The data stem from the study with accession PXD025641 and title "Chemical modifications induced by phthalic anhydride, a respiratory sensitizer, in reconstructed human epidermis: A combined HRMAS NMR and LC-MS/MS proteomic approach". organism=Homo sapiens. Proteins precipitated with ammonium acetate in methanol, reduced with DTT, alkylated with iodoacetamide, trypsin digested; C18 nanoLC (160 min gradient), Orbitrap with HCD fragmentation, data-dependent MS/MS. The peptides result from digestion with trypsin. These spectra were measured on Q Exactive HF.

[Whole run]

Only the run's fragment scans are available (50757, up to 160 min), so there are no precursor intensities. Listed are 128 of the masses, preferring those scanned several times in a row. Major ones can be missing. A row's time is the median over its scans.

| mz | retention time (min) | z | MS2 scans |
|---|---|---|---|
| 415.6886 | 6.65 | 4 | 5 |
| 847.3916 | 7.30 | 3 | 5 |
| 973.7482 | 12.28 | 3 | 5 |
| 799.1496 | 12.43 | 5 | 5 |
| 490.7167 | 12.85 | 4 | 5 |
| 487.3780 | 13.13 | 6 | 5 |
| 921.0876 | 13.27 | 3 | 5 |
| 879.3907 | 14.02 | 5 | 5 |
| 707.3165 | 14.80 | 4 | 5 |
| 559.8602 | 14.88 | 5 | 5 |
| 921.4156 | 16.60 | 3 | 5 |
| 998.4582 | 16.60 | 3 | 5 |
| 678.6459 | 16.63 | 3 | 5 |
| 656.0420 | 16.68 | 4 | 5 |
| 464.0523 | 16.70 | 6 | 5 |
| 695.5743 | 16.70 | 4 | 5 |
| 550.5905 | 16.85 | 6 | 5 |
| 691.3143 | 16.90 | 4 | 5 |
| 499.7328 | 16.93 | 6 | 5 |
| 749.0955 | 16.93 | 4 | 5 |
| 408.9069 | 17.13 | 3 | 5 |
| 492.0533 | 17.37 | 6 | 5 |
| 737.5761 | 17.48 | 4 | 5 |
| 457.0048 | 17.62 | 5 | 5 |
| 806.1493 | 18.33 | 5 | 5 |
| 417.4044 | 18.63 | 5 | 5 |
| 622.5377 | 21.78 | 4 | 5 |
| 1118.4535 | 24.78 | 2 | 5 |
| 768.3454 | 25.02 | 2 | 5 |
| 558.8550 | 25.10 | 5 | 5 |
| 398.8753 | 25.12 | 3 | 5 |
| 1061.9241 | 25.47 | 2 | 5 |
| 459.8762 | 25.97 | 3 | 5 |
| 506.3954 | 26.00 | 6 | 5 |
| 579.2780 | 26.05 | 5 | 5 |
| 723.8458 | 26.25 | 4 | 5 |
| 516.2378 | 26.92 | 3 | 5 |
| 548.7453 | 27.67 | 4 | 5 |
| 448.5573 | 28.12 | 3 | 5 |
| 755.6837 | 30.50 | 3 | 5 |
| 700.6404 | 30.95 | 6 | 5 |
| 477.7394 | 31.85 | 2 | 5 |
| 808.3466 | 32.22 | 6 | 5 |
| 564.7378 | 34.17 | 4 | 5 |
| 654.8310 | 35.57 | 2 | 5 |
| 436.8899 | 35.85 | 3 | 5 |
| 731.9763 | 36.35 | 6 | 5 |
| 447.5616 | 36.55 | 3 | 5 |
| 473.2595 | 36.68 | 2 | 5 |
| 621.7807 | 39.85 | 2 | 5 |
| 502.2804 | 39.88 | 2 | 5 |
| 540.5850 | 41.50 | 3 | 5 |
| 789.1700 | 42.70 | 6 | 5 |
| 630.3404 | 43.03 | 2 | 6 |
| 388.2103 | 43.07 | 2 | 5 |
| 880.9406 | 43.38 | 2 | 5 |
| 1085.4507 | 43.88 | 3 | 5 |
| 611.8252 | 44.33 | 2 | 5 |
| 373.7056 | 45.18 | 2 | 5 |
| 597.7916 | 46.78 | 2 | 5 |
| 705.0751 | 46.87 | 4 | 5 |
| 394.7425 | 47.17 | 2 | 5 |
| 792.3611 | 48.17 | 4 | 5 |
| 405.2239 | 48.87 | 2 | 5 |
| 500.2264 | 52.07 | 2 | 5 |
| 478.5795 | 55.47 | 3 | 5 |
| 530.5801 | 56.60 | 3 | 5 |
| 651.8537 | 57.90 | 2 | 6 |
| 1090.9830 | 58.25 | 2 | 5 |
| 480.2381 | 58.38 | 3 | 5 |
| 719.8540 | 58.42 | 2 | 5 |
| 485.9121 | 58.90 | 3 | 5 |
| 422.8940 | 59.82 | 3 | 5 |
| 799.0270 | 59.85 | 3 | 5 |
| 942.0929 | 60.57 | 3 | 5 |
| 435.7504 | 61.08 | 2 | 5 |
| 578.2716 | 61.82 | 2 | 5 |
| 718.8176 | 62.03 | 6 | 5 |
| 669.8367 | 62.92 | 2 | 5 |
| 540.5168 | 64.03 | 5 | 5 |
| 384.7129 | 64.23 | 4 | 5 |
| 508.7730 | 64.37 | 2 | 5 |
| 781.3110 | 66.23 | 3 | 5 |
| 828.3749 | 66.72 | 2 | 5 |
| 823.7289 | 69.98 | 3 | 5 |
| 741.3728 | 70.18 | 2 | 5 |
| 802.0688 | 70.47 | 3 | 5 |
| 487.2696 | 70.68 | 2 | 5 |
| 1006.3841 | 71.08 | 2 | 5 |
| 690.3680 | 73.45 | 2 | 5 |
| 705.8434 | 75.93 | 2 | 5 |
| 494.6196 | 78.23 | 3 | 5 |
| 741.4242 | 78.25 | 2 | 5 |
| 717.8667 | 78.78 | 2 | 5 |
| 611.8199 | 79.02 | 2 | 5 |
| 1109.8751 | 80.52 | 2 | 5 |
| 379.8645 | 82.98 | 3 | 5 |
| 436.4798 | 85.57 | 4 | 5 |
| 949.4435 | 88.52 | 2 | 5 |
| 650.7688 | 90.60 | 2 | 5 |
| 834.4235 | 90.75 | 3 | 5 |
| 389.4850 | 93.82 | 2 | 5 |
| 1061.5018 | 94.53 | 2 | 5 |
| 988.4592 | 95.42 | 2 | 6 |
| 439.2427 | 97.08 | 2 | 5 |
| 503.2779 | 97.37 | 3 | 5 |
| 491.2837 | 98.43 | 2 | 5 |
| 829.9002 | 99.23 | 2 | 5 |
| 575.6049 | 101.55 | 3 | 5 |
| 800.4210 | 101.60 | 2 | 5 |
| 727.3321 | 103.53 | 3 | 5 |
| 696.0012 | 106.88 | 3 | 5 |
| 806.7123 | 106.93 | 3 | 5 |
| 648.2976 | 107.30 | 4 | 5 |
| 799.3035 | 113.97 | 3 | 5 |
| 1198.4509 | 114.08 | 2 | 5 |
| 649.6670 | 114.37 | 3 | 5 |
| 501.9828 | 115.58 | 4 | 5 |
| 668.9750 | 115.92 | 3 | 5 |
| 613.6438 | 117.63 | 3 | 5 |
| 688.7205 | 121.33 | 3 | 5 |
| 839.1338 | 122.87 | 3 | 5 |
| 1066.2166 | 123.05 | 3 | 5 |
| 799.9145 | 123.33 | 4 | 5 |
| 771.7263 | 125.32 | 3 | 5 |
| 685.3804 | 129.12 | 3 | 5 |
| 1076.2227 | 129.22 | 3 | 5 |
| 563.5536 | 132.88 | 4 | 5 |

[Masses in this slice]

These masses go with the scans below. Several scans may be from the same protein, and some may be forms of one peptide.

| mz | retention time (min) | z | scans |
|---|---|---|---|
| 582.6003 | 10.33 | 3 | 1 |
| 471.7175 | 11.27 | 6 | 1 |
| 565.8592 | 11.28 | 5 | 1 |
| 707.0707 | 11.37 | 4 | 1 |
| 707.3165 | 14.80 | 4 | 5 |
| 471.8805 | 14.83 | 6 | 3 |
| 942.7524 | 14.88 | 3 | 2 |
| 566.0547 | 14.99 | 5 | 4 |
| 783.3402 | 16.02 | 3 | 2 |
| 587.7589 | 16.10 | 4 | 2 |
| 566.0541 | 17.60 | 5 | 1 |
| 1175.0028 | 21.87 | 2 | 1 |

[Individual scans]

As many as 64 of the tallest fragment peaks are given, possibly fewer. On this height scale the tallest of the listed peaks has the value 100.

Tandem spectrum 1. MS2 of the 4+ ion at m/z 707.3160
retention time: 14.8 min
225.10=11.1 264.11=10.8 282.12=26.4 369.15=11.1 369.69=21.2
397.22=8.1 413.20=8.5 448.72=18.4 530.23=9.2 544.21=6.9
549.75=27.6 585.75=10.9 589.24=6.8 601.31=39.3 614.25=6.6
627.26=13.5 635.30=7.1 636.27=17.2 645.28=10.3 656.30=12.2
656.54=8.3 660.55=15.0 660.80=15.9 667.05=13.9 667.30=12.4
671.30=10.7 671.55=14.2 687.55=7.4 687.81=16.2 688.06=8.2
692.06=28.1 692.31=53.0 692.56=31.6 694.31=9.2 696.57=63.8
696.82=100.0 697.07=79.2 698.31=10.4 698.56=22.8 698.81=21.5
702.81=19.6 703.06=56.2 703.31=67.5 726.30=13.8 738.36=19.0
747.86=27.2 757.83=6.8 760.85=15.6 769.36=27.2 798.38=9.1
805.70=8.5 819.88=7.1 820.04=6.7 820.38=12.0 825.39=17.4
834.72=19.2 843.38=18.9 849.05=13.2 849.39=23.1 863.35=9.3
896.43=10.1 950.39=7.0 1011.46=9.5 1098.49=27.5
Leading candidate: SGHSGYHHSHTTPQGR[+0.9840]SDASHGQSGPR (prob. 90%)
From: Filaggrin (FLG, P20930)
Matched peaks:
m/z 264.11: b3-H2O
m/z 282.12: b3
m/z 369.15: b4
m/z 369.69: y7 2+
m/z 413.20: y8 2+
m/z 448.72: y9 2+
m/z 549.75: y11 2+
m/z 585.75: b11-H2O 2+
m/z 589.24: b6
m/z 601.31: y6
m/z 636.27: b12-H2O 2+
m/z 645.28: b12 2+
m/z 671.30: y25 4+
m/z 671.55: y25 4+ 13C
m/z 702.81: p-H2O 4+
m/z 703.06: p-NH3 4+
m/z 703.31: p-NH3 4+ 13C
m/z 726.30: b7
m/z 738.36: y7
m/z 757.83: b14 2+
m/z 760.85: y15-NH3 2+
m/z 769.36: y15 2+
m/z 819.88: y16 2+
m/z 820.04: y23 3+
m/z 820.38: y23 3+ 13C
m/z 825.39: y8
m/z 849.05: y24 3+
m/z 849.39: y24 3+ 13C
m/z 863.35: b8
m/z 896.43: y9
m/z 950.39: b9
m/z 1011.46: y10
m/z 1098.49: y11

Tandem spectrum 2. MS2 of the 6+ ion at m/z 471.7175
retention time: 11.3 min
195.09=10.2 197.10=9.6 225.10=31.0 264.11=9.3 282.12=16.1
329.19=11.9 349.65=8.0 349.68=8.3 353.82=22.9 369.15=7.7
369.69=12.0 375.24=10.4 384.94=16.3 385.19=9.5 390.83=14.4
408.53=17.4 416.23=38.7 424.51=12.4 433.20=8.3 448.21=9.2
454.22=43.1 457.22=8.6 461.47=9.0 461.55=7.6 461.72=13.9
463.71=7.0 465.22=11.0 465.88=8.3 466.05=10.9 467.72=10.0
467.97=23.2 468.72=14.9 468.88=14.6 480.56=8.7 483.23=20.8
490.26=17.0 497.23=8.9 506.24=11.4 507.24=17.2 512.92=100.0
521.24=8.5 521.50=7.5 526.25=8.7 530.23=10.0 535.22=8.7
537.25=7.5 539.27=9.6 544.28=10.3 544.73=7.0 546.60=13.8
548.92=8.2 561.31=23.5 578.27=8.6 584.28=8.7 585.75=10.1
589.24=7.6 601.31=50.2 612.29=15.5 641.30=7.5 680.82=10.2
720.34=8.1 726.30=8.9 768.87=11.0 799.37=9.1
Relative to scan 1, the neutral mass is about 0.97 Da lighter. The peaks in common include scan 1's b3, b4, b6, b7, y6 and y7 2+. Moved by the same mass, divided by the ion's charge: scan 1's y15 2+ to 768.87.
Leading candidate: SGHSGYHHSHTTPQGRSDASHGQSGPR (prob. 99%)
From: Filaggrin (FLG, P20930)
Matched peaks:
m/z 195.09: internal GH
m/z 197.10: internal HS-CO
m/z 225.10: internal HS
m/z 264.11: b3-H2O
m/z 282.12: b3
m/z 329.19: y3
m/z 369.15: b4
m/z 369.69: y7 2+
m/z 416.23: y4
m/z 468.72: p-H2O 6+
m/z 468.88: p-NH3 6+
m/z 480.56: y14 3+
m/z 497.23: y10-H2O 2+
m/z 506.24: y10 2+
m/z 512.92: y15 3+
m/z 535.22: b10-H2O 2+
m/z 544.28: y5
m/z 546.60: y16 3+
m/z 584.28: y6-NH3
m/z 585.75: b11-H2O 2+
m/z 589.24: b6
m/z 601.31: y6
m/z 641.30: internal PQGRSD
m/z 720.34: y14 2+
m/z 726.30: b7
m/z 768.87: y15 2+

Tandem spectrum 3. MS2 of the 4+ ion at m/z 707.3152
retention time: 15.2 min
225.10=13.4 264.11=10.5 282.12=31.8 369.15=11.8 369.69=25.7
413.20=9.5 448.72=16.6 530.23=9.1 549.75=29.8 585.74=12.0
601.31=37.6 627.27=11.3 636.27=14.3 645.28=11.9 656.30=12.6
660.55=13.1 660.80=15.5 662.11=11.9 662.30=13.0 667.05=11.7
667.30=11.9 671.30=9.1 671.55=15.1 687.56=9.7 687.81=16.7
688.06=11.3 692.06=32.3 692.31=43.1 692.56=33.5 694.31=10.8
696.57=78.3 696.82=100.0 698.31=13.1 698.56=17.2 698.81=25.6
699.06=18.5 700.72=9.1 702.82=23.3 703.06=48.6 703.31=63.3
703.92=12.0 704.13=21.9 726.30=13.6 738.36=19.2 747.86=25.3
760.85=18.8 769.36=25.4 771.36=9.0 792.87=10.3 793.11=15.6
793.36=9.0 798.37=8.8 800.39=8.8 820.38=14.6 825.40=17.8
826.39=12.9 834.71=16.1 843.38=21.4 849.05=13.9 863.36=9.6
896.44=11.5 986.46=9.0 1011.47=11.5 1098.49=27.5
Leading candidate: SGHSGYHHSHTTPQGR[+0.9840]SDASHGQSGPR (prob. 40%)
From: Filaggrin (FLG, P20930), if the peptide is right
Matched peaks:
m/z 264.11: b3-H2O
m/z 282.12: b3
m/z 369.15: b4
m/z 369.69: y7 2+
m/z 413.20: y8 2+
m/z 448.72: y9 2+
m/z 549.75: y11 2+
m/z 585.74: b11-H2O 2+
m/z 601.31: y6
m/z 636.27: b12-H2O 2+
m/z 645.28: b12 2+
m/z 671.30: y25 4+
m/z 671.55: y25 4+ 13C
m/z 702.82: p-H2O 4+
m/z 703.06: p-NH3 4+
m/z 703.31: p-NH3 4+ 13C
m/z 726.30: b7
m/z 738.36: y7
m/z 760.85: y15-NH3 2+
m/z 769.36: y15 2+
m/z 825.40: y8
m/z 849.05: y24 3+
m/z 863.36: b8
m/z 896.44: y9
m/z 1011.47: y10
m/z 1098.49: y11

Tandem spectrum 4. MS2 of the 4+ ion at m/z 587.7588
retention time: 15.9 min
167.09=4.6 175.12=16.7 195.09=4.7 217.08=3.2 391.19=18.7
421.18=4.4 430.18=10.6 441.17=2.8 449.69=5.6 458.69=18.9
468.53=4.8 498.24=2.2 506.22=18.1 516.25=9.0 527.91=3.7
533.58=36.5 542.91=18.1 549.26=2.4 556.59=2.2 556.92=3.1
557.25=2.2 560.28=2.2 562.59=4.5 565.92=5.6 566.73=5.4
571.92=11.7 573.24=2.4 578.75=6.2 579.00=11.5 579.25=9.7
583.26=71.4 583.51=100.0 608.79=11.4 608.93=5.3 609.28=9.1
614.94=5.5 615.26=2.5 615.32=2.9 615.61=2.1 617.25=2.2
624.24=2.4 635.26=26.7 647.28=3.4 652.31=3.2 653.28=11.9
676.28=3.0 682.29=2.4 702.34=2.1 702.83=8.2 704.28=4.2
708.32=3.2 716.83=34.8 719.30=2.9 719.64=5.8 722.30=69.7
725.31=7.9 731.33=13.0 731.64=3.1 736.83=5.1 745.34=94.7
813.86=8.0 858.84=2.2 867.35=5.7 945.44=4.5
Leading candidate: RQGSSVSQDRDSEGHSEDSER (prob. 99%)
From: Filaggrin (FLG, P20930)
Matched peaks:
m/z 167.09: internal GH-CO
m/z 175.12: y1
m/z 195.09: internal GH
m/z 217.08: internal SE
m/z 391.19: y3
m/z 421.18: y7-H2O 2+
m/z 430.18: y7 2+
m/z 449.69: y8-H2O 2+
m/z 458.69: y8 2+
m/z 468.53: y12 3+
m/z 498.24: b5-H2O
m/z 506.22: y4
m/z 516.25: b5
m/z 542.91: b15 3+
m/z 566.73: y10 2+
m/z 571.92: b16 3+
m/z 583.26: p-H2O 4+
m/z 583.51: p-NH3 4+
m/z 608.79: b11 2+
m/z 614.94: b17 3+
m/z 615.32: b6
m/z 617.25: y5-H2O
m/z 624.24: y11 2+
m/z 635.26: y5
m/z 652.31: b12 2+
m/z 653.28: b18 3+
m/z 682.29: b19 3+
m/z 704.28: y6-H2O
m/z 708.32: b13-NH3 2+
m/z 716.83: b13 2+
m/z 722.30: y6
m/z 725.31: b20 3+
m/z 736.83: b14-NH3 2+
m/z 745.34: b14 2+
m/z 813.86: b15 2+
m/z 858.84: y15-NH3 2+
m/z 867.35: y15 2+
m/z 945.44: b9

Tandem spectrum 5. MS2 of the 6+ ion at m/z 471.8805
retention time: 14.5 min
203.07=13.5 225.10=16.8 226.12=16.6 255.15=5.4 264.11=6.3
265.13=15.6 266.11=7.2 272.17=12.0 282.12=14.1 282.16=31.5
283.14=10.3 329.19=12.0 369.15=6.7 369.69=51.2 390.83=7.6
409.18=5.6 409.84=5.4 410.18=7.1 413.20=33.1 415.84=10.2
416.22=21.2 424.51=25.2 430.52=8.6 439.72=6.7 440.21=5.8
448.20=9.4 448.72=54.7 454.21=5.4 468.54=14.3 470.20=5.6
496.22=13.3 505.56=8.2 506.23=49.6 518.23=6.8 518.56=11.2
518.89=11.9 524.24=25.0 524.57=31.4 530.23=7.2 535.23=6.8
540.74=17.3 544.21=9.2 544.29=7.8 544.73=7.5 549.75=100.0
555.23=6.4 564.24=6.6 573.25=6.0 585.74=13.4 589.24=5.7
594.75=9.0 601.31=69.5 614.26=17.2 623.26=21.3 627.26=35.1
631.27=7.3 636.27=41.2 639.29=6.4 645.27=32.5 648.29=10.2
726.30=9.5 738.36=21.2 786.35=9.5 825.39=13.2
Leading candidate: SGHSGYHHSHTTPQ[+0.9840]GRSDASHGQSGPR (prob. 45%) / SGHSGYHHSHTTPQGRSDASHGQSGPR as its M+1 isotope (prob. 45%)
A deamidated peptide is hard to tell from a heavier isotope of the unmodified one.
From: Filaggrin (FLG, P20930)
Matched peaks (first sequence):
m/z 203.07: internal SD
m/z 225.10: internal HS
m/z 255.15: y2-NH3
m/z 264.11: b3-H2O
m/z 272.17: y2
m/z 282.12: b3
m/z 329.19: y3
m/z 369.15: b4
m/z 369.69: y7 2+
m/z 410.18: internal SHGQ
m/z 413.20: y8 2+
m/z 416.22: y4
m/z 430.52: b12 3+
m/z 439.72: y9-H2O 2+
m/z 440.21: y9-NH3 2+
m/z 448.72: y9 2+
m/z 506.23: y10 2+
m/z 535.23: b10-H2O 2+
m/z 540.74: y11-H2O 2+
m/z 544.29: y5
m/z 549.75: y11 2+
m/z 585.74: b11-H2O 2+
m/z 589.24: b6
m/z 594.75: b11 2+
m/z 601.31: y6
m/z 636.27: b12-H2O 2+
m/z 645.27: b12 2+
m/z 726.30: b7
m/z 738.36: y7
m/z 825.39: y8

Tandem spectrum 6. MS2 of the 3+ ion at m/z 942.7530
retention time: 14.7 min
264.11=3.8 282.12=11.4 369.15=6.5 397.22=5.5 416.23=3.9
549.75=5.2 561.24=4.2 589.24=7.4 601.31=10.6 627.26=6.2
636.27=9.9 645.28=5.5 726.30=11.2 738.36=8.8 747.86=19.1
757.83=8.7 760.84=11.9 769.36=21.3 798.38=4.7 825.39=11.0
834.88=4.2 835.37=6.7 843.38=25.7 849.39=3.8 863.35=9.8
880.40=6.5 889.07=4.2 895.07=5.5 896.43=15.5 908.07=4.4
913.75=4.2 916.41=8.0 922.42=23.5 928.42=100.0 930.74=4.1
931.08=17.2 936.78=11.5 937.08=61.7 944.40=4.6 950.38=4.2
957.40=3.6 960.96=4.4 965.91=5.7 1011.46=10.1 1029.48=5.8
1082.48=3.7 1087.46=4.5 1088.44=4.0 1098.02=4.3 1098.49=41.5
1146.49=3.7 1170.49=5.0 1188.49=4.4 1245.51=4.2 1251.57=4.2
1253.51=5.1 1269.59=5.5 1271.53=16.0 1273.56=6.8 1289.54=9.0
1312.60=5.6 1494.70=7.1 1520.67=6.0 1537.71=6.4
The same neutral mass as scan 1, at another charge and at about the same time. Shared peaks include scan 1's y6, y7, y8, y9, y10, y11, y11 2+ and y15 2+.
Leading candidate: SGHSGYHHSHTTPQGR[+0.9840]SDASHGQSGPR (prob. 90%)
From: Filaggrin (FLG, P20930)
Matched peaks:
m/z 264.11: b3-H2O
m/z 282.12: b3
m/z 369.15: b4
m/z 416.23: y4
m/z 549.75: y11 2+
m/z 561.24: a6
m/z 589.24: b6
m/z 601.31: y6
m/z 636.27: b12-H2O 2+
m/z 645.28: b12 2+
m/z 726.30: b7
m/z 738.36: y7
m/z 757.83: b14 2+
m/z 760.84: y15-NH3 2+
m/z 769.36: y15 2+
m/z 825.39: y8
m/z 863.35: b8
m/z 896.43: y9
m/z 913.75: y26 3+
m/z 937.08: p-NH3 3+
m/z 950.38: b9
m/z 957.40: b18-NH3 2+
m/z 965.91: b18 2+
m/z 1011.46: y10
m/z 1087.46: b10
m/z 1098.49: y11
m/z 1170.49: b11-H2O
m/z 1188.49: b11
m/z 1271.53: b12-H2O
m/z 1289.54: b12
m/z 1312.60: y13
m/z 1520.67: y15-NH3
m/z 1537.71: y15

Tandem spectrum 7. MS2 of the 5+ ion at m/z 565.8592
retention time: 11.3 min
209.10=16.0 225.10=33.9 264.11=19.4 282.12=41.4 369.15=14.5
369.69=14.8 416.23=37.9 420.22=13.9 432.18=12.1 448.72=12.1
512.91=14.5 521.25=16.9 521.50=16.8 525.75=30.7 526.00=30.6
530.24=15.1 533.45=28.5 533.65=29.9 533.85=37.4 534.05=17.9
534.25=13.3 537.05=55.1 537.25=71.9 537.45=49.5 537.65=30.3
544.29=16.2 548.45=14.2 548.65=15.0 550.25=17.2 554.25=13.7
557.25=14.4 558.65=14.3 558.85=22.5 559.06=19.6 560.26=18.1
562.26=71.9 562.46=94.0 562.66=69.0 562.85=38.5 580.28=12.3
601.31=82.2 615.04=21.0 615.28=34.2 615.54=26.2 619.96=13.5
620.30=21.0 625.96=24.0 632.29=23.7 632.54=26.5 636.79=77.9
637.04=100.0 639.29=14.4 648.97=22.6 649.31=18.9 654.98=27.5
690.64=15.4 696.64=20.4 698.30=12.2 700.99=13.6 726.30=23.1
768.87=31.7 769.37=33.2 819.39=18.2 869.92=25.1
The same neutral mass as scan 2, at another charge and at about the same time. The peaks in common include scan 2's b4, b7, y4, y5, y6, y7 2+, y15 2+ and y15 3+.
Leading candidate: SGHSGYHHSHTTPQGRSDASHGQSGPR (prob. 99%)
From: Filaggrin (FLG, P20930)
Matched peaks:
m/z 264.11: b3-H2O
m/z 282.12: b3
m/z 369.15: b4
m/z 369.69: y7 2+
m/z 416.23: y4
m/z 432.18: b8 2+
m/z 448.72: y9 2+
m/z 512.91: y15 3+
m/z 537.05: y25 5+
m/z 537.25: y25 5+ 13C
m/z 537.45: y25 5+ 13C2
m/z 537.65: y25 5+ 13C3
m/z 544.29: y5
m/z 548.45: y26 5+
m/z 548.65: y26 5+ 13C
m/z 562.26: p-H2O 5+
m/z 562.46: p-NH3 5+
m/z 562.66: p-NH3 5+ 13C
m/z 562.85: p-NH3 5+ 13C2
m/z 580.28: y17 3+
m/z 601.31: y6
m/z 625.96: y18 3+
m/z 654.98: y19 3+
m/z 696.64: b20 3+
m/z 698.30: a7
m/z 726.30: b7
m/z 768.87: y15 2+
m/z 769.37: y15 2+ 13C
m/z 819.39: y16 2+
m/z 869.92: y17 2+

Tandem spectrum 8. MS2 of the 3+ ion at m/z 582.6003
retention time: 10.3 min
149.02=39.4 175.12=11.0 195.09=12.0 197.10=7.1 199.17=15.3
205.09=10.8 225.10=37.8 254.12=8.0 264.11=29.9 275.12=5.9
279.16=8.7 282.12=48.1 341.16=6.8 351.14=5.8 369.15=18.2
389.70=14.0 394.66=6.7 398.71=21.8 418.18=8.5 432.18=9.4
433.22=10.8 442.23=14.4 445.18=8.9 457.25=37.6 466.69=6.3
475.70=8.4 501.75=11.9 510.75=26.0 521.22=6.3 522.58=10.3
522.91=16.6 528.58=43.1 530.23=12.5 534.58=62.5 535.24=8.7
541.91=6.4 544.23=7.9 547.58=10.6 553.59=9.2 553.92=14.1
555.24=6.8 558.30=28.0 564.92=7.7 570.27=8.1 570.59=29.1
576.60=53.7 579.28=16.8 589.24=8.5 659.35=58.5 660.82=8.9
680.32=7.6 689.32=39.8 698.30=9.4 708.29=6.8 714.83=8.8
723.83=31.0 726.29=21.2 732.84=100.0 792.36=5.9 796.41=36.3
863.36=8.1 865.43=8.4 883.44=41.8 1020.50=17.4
Compared with scan 7, the neutral mass is about 1079.48 Da lighter. Recurring here: that scan's b3, b4, b7 and b8 2+.
Leading candidate: SGHSGYHHSHTTPQGR (prob. 99%)
From: Filaggrin (FLG, P20930)
Matched peaks:
m/z 175.12: y1
m/z 195.09: internal GH
m/z 197.10: internal HS-CO
m/z 225.10: internal HS
m/z 254.12: a3
m/z 264.11: b3-H2O
m/z 275.12: internal HH
m/z 282.12: b3
m/z 341.16: a4
m/z 351.14: b4-H2O
m/z 369.15: b4
m/z 389.70: y7-H2O 2+
m/z 398.71: y7 2+
m/z 432.18: b8 2+
m/z 433.22: y8-H2O 2+
m/z 442.23: y8 2+
m/z 445.18: internal HSGY
m/z 457.25: y4
m/z 466.69: b9-H2O 2+
m/z 475.70: b9 2+
m/z 501.75: y9-H2O 2+
m/z 510.75: y9 2+
m/z 534.58: y14 3+
m/z 544.23: b10 2+
m/z 553.59: y15 3+
m/z 553.92: y15 3+ 13C
m/z 558.30: y5
m/z 570.27: y10-H2O 2+
m/z 576.60: p-H2O 3+
m/z 579.28: y10 2+
m/z 589.24: b6
m/z 659.35: y6
m/z 660.82: y11 2+
m/z 680.32: y12-H2O 2+
m/z 689.32: y12 2+
m/z 698.30: a7
m/z 708.29: b7-H2O
m/z 723.83: y13-H2O 2+
m/z 726.29: b7
m/z 732.84: y13 2+
m/z 792.36: y14-H2O 2+
m/z 796.41: y7
m/z 863.36: b8
m/z 865.43: y8-H2O
m/z 883.44: y8
m/z 1020.50: y9

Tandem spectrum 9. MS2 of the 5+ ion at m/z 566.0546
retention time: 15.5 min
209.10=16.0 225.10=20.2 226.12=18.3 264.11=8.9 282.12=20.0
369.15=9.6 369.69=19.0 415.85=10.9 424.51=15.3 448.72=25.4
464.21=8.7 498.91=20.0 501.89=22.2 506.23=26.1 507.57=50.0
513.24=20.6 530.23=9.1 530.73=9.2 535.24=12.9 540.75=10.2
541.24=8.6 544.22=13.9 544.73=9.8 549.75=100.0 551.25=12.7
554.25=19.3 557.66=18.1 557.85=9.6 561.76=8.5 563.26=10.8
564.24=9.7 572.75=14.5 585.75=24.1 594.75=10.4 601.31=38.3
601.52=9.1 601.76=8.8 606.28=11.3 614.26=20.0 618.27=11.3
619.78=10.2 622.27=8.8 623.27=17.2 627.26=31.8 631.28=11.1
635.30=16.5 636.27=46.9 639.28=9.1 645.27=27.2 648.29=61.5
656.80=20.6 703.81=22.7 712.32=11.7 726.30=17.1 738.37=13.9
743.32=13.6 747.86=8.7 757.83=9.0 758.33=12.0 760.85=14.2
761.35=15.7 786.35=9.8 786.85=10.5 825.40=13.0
Same neutral mass as scan 6, in a different charge state. Recurring here: that scan's b4, b7, b12 2+, b14 2+, y6, y7, y8 and y11 2+.
Leading candidate: SGHSGYHHSHTTPQGR[+0.9840]SDASHGQSGPR (prob. 99%)
From: Filaggrin (FLG, P20930)
Matched peaks:
m/z 225.10: internal HS
m/z 226.12: internal PQ
m/z 264.11: b3-H2O
m/z 282.12: b3
m/z 369.15: b4
m/z 369.69: y7 2+
m/z 448.72: y9 2+
m/z 506.23: y10 2+
m/z 513.24: y15 3+
m/z 540.75: y11-H2O 2+
m/z 541.24: y11-NH3 2+
m/z 549.75: y11 2+
m/z 585.75: b11-H2O 2+
m/z 594.75: b11 2+
m/z 601.31: y6
m/z 619.78: y12-NH3 2+
m/z 636.27: b12-H2O 2+
m/z 645.27: b12 2+
m/z 648.29: y13-NH3 2+
m/z 656.80: y13 2+
m/z 712.32: y14-NH3 2+
m/z 726.30: b7
m/z 738.37: y7
m/z 757.83: b14 2+
m/z 758.33: b14 2+ 13C
m/z 760.85: y15-NH3 2+
m/z 761.35: y15-NH3 2+ 13C
m/z 825.40: y8

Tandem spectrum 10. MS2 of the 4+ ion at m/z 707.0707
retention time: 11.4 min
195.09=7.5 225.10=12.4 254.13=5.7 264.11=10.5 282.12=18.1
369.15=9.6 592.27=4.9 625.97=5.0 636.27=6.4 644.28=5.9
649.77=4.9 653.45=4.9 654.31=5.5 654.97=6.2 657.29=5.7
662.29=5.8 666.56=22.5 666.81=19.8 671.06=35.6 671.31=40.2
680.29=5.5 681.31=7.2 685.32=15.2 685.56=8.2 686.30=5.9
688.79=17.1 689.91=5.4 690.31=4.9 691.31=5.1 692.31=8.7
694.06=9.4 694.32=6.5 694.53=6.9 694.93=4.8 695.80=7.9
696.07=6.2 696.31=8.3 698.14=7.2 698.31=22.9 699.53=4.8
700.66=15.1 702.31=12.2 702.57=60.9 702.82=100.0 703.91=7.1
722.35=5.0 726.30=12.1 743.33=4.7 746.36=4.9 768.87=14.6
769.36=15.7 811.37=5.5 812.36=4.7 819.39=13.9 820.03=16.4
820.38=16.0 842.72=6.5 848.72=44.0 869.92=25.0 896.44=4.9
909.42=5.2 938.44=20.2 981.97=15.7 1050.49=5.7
Same neutral mass as scan 7, in a different charge state and at about the same time. The peaks in common include that scan's b3, b4, b7, y15 2+, y16 2+, y17 2+, y18 3+ and y19 3+.
Leading candidate: SGHSGYHHSHTTPQGRSDASHGQSGPR (prob. 90%)
From: Filaggrin (FLG, P20930)
Matched peaks:
m/z 195.09: internal GH
m/z 225.10: internal HS
m/z 254.13: a3
m/z 264.11: b3-H2O
m/z 282.12: b3
m/z 369.15: b4
m/z 625.97: y18 3+
m/z 636.27: b12-H2O 2+
m/z 654.97: y19 3+
m/z 671.06: y25 4+
m/z 671.31: y25 4+ 13C
m/z 685.32: y26 4+
m/z 700.66: y20 3+
m/z 702.57: p-H2O 4+
m/z 702.82: p-NH3 4+
m/z 726.30: b7
m/z 746.36: y21 3+
m/z 768.87: y15 2+
m/z 819.39: y16 2+
m/z 848.72: y24 3+
m/z 869.92: y17 2+
m/z 896.44: y9
m/z 938.44: y18 2+
m/z 981.97: y19 2+
m/z 1050.49: y20 2+

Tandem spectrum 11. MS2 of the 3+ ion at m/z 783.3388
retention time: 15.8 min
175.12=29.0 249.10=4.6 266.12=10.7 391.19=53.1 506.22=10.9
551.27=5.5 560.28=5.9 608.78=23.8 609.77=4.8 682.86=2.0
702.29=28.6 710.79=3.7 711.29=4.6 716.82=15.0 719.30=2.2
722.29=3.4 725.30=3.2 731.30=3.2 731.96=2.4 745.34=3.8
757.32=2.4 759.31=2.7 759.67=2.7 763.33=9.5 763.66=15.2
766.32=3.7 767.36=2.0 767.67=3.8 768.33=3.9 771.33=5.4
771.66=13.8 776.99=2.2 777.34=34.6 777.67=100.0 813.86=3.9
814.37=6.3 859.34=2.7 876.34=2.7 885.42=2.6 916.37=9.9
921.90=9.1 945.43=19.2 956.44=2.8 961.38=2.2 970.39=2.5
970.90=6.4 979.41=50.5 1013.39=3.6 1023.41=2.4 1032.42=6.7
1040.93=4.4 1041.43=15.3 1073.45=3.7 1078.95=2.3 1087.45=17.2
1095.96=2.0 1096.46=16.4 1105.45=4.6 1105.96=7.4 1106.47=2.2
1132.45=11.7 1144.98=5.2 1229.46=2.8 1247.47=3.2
Same neutral mass as scan 4, in a different charge state and at about the same time. Recurring here: that scan's b11 2+, b13 2+, b14 2+, b15 2+, y1, y3, y4 and y6.
Leading candidate: RQGSSVSQDRDSEGHSEDSER (prob. 99%)
From: Filaggrin (FLG, P20930)
Matched peaks:
m/z 175.12: y1
m/z 391.19: y3
m/z 506.22: y4
m/z 551.27: b10 2+
m/z 608.78: b11 2+
m/z 702.29: y12 2+
m/z 716.82: b13 2+
m/z 722.29: y6
m/z 731.30: y20 3+
m/z 745.34: b14 2+
m/z 777.34: p-H2O 3+
m/z 777.67: p-NH3 3+
m/z 813.86: b15 2+
m/z 814.37: b15 2+ 13C
m/z 859.34: y7
m/z 916.37: y8
m/z 921.90: b17 2+
m/z 945.43: b9
m/z 970.90: b18-NH3 2+
m/z 979.41: b18 2+
m/z 1023.41: y19-H2O 2+
m/z 1032.42: y19 2+
m/z 1078.95: b20-NH3 2+
m/z 1087.45: b20 2+
m/z 1096.46: y20 2+
m/z 1132.45: y10
m/z 1229.46: y11-H2O
m/z 1247.47: y11

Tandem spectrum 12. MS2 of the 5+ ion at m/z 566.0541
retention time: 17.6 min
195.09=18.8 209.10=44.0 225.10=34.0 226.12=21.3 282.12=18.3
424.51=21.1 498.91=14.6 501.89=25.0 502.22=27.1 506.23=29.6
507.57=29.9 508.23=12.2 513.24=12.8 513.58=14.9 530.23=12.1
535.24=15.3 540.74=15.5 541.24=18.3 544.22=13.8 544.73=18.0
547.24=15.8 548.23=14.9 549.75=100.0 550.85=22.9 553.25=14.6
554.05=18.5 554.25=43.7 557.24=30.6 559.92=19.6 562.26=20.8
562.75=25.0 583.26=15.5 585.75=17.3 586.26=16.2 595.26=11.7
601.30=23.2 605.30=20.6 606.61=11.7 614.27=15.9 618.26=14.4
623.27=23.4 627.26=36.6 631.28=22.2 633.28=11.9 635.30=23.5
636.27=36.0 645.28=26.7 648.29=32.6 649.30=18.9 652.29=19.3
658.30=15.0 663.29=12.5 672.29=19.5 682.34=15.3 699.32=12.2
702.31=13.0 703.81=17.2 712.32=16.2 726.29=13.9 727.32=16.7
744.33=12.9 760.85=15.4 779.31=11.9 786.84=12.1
Leading candidate: no peptide assigned

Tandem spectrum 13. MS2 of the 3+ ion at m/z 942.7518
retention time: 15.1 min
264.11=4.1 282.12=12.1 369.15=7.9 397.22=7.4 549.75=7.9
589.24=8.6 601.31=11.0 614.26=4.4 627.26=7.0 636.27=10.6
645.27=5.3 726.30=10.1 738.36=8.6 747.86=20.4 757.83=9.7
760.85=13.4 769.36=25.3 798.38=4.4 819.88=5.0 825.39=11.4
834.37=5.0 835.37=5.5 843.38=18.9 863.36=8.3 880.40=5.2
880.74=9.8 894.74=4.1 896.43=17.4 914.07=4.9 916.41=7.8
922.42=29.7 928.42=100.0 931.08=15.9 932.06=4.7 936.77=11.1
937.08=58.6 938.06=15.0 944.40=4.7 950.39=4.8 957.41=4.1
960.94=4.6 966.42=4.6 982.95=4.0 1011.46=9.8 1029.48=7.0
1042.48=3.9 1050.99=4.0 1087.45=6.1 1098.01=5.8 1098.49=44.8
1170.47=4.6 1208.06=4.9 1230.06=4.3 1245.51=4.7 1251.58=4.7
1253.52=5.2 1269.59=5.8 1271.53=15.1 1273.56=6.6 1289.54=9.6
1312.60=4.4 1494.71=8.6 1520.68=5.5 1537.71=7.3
Same neutral mass as scan 1, at another charge and at about the same time. Recurring here: that scan's y7, y8, y9, y10, y11, y11 2+, y15 2+ and y16 2+.
Leading candidate: SGHSGYHHSHTTPQGR[+0.9840]SDASHGQSGPR (prob. 90%)
From: Filaggrin (FLG, P20930)
Matched peaks:
m/z 264.11: b3-H2O
m/z 282.12: b3
m/z 369.15: b4
m/z 549.75: y11 2+
m/z 589.24: b6
m/z 601.31: y6
m/z 636.27: b12-H2O 2+
m/z 645.27: b12 2+
m/z 726.30: b7
m/z 738.36: y7
m/z 757.83: b14 2+
m/z 760.85: y15-NH3 2+
m/z 769.36: y15 2+
m/z 819.88: y16 2+
m/z 825.39: y8
m/z 863.36: b8
m/z 894.74: y25 3+
m/z 896.43: y9
m/z 937.08: p-NH3 3+
m/z 950.39: b9
m/z 1011.46: y10
m/z 1042.48: y20-NH3 2+
m/z 1050.99: y20 2+
m/z 1087.45: b10
m/z 1098.49: y11
m/z 1271.53: b12-H2O
m/z 1289.54: b12
m/z 1312.60: y13
m/z 1520.68: y15-NH3
m/z 1537.71: y15

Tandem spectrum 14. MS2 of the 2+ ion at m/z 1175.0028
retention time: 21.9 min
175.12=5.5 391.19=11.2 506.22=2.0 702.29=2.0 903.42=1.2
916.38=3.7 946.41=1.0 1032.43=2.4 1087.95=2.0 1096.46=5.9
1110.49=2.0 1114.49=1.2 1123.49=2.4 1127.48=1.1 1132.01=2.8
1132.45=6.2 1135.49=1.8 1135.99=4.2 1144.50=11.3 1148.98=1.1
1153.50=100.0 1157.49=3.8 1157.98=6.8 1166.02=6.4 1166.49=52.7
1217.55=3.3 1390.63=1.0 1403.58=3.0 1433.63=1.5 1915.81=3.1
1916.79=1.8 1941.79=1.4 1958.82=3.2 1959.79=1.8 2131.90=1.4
Compared with scan 4, this peptide measures about 0.98 Da heavier. The peaks in common include scan 4's y1, y3 and y4. Shifted by that mass: that scan's b9 to 946.41.
Leading candidate: R[+0.9840]QGSSVSQDRDSEGHSEDSER (prob. 80%) / RQ[+0.9840]GSSVSQDRDSEGHSEDSER (prob. 10%)
Same sequence; the site is what is uncertain.
From: Filaggrin (FLG, P20930)
Matched peaks (first sequence):
m/z 175.12: y1
m/z 391.19: y3
m/z 506.22: y4
m/z 702.29: y12 2+
m/z 916.38: y8
m/z 946.41: b9
m/z 1032.43: y19 2+
m/z 1087.95: b20 2+
m/z 1096.46: y20 2+
m/z 1132.45: y10
m/z 1166.49: p-NH3 2+
m/z 1217.55: b11
m/z 1403.58: y12
m/z 1433.63: b13
m/z 1941.79: b18-NH3
m/z 1958.82: b18

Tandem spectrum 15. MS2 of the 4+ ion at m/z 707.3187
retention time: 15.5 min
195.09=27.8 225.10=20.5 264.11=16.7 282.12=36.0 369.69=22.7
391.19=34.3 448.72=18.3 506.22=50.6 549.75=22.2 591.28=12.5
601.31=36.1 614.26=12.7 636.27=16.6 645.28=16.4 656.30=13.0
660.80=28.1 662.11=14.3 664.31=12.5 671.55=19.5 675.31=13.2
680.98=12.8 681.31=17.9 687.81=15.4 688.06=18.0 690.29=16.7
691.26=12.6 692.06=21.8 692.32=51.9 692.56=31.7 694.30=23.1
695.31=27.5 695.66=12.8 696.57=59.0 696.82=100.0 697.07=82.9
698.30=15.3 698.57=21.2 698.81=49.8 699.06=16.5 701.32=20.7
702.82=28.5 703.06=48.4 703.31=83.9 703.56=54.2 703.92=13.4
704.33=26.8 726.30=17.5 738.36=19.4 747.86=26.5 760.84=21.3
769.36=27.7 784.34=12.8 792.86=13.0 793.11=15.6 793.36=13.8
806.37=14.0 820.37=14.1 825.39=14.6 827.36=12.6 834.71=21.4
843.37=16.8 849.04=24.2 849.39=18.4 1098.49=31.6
The same neutral mass as scan 6, at another charge. The peaks in common include scan 6's b3, b7, b12 2+, y6, y7, y11, y11 2+ and y15 2+.
Leading candidate: SGHSGYHHSHTTPQGR[+0.9840]SDASHGQSGPR (prob. 80%) / SGHSGYHHSHTTPQ[+0.9840]GRSDASHGQSGPR (prob. 5%)
Same sequence; the site is what is uncertain.
From: Filaggrin (FLG, P20930)
Matched peaks (first sequence):
m/z 264.11: b3-H2O
m/z 282.12: b3
m/z 369.69: y7 2+
m/z 448.72: y9 2+
m/z 549.75: y11 2+
m/z 601.31: y6
m/z 636.27: b12-H2O 2+
m/z 645.28: b12 2+
m/z 702.82: p-H2O 4+
m/z 703.06: p-NH3 4+
m/z 703.31: p-NH3 4+ 13C
m/z 703.56: p-NH3 4+ 13C2
m/z 726.30: b7
m/z 738.36: y7
m/z 760.84: y15-NH3 2+
m/z 769.36: y15 2+
m/z 1098.49: y11

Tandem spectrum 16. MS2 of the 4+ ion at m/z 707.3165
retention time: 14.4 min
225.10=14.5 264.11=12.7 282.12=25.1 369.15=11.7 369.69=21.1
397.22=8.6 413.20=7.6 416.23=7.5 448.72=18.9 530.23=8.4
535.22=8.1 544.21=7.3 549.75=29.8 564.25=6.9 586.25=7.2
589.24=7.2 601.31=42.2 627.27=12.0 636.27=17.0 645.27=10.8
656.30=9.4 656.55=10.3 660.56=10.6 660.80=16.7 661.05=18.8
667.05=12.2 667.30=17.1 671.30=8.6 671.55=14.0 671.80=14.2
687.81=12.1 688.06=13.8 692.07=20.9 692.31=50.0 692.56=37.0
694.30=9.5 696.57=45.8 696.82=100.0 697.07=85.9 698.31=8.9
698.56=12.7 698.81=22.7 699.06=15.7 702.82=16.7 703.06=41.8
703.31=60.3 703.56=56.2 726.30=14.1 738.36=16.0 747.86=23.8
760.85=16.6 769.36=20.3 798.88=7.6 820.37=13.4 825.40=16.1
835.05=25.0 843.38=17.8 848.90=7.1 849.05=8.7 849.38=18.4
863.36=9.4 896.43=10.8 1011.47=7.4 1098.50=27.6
The same neutral mass as scan 6, in a different charge state and at about the same time. Recurring here: scan 6's y6, y7, y8, y9, y10, y11, y11 2+ and y15 2+.
Leading candidate: SGHSGYHHSHTTPQGR[+0.9840]SDASHGQSGPR (prob. 95%)
From: Filaggrin (FLG, P20930)
Matched peaks:
m/z 264.11: b3-H2O
m/z 282.12: b3
m/z 369.15: b4
m/z 369.69: y7 2+
m/z 413.20: y8 2+
m/z 416.23: y4
m/z 448.72: y9 2+
m/z 535.22: b10-H2O 2+
m/z 549.75: y11 2+
m/z 589.24: b6
m/z 601.31: y6
m/z 636.27: b12-H2O 2+
m/z 645.27: b12 2+
m/z 671.30: y25 4+
m/z 671.55: y25 4+ 13C
m/z 671.80: y25 4+ 13C2
m/z 702.82: p-H2O 4+
m/z 703.06: p-NH3 4+
m/z 703.31: p-NH3 4+ 13C
m/z 703.56: p-NH3 4+ 13C2
m/z 726.30: b7
m/z 738.36: y7
m/z 760.85: y15-NH3 2+
m/z 769.36: y15 2+
m/z 825.40: y8
m/z 849.05: y24 3+
m/z 849.38: y24 3+ 13C
m/z 863.36: b8
m/z 896.43: y9
m/z 1011.47: y10
m/z 1098.50: y11

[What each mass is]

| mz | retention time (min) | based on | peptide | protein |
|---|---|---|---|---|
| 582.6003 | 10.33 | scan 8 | SGHSGYHHSHTTPQGR | FLG |
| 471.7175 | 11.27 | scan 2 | SGHSGYHHSHTTPQGRSDASHGQSGPR | FLG |
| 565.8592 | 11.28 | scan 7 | SGHSGYHHSHTTPQGRSDASHGQSGPR | FLG |
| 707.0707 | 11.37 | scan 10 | SGHSGYHHSHTTPQGRSDASHGQSGPR | FLG |
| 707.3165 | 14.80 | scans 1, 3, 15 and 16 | SGHSGYHHSHTTPQGR[+0.9840]SDASHGQSGPR | FLG |
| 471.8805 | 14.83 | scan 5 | SGHSGYHHSHTTPQ[+0.9840]GRSDASHGQSGPR (uncertain) | FLG |
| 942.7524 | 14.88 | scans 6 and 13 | SGHSGYHHSHTTPQGR[+0.9840]SDASHGQSGPR | FLG |
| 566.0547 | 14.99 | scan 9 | SGHSGYHHSHTTPQGR[+0.9840]SDASHGQSGPR | FLG |
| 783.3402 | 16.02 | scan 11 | RQGSSVSQDRDSEGHSEDSER | FLG |
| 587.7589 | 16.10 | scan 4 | RQGSSVSQDRDSEGHSEDSER | FLG |
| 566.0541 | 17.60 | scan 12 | unknown | - |
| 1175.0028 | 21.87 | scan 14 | R[+0.9840]QGSSVSQDRDSEGHSEDSER (site uncertain) | FLG |

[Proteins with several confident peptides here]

- Scans 1, 2, 4, 5, 6, 7, 8, 9, 10, 11, 13, 14, 15 and 16: 3 peptides of Filaggrin (FLG, P20930). These scans cover residues 1512-1538 and 1589-1609 of its 4061 residues. Scan 3 may belong here too.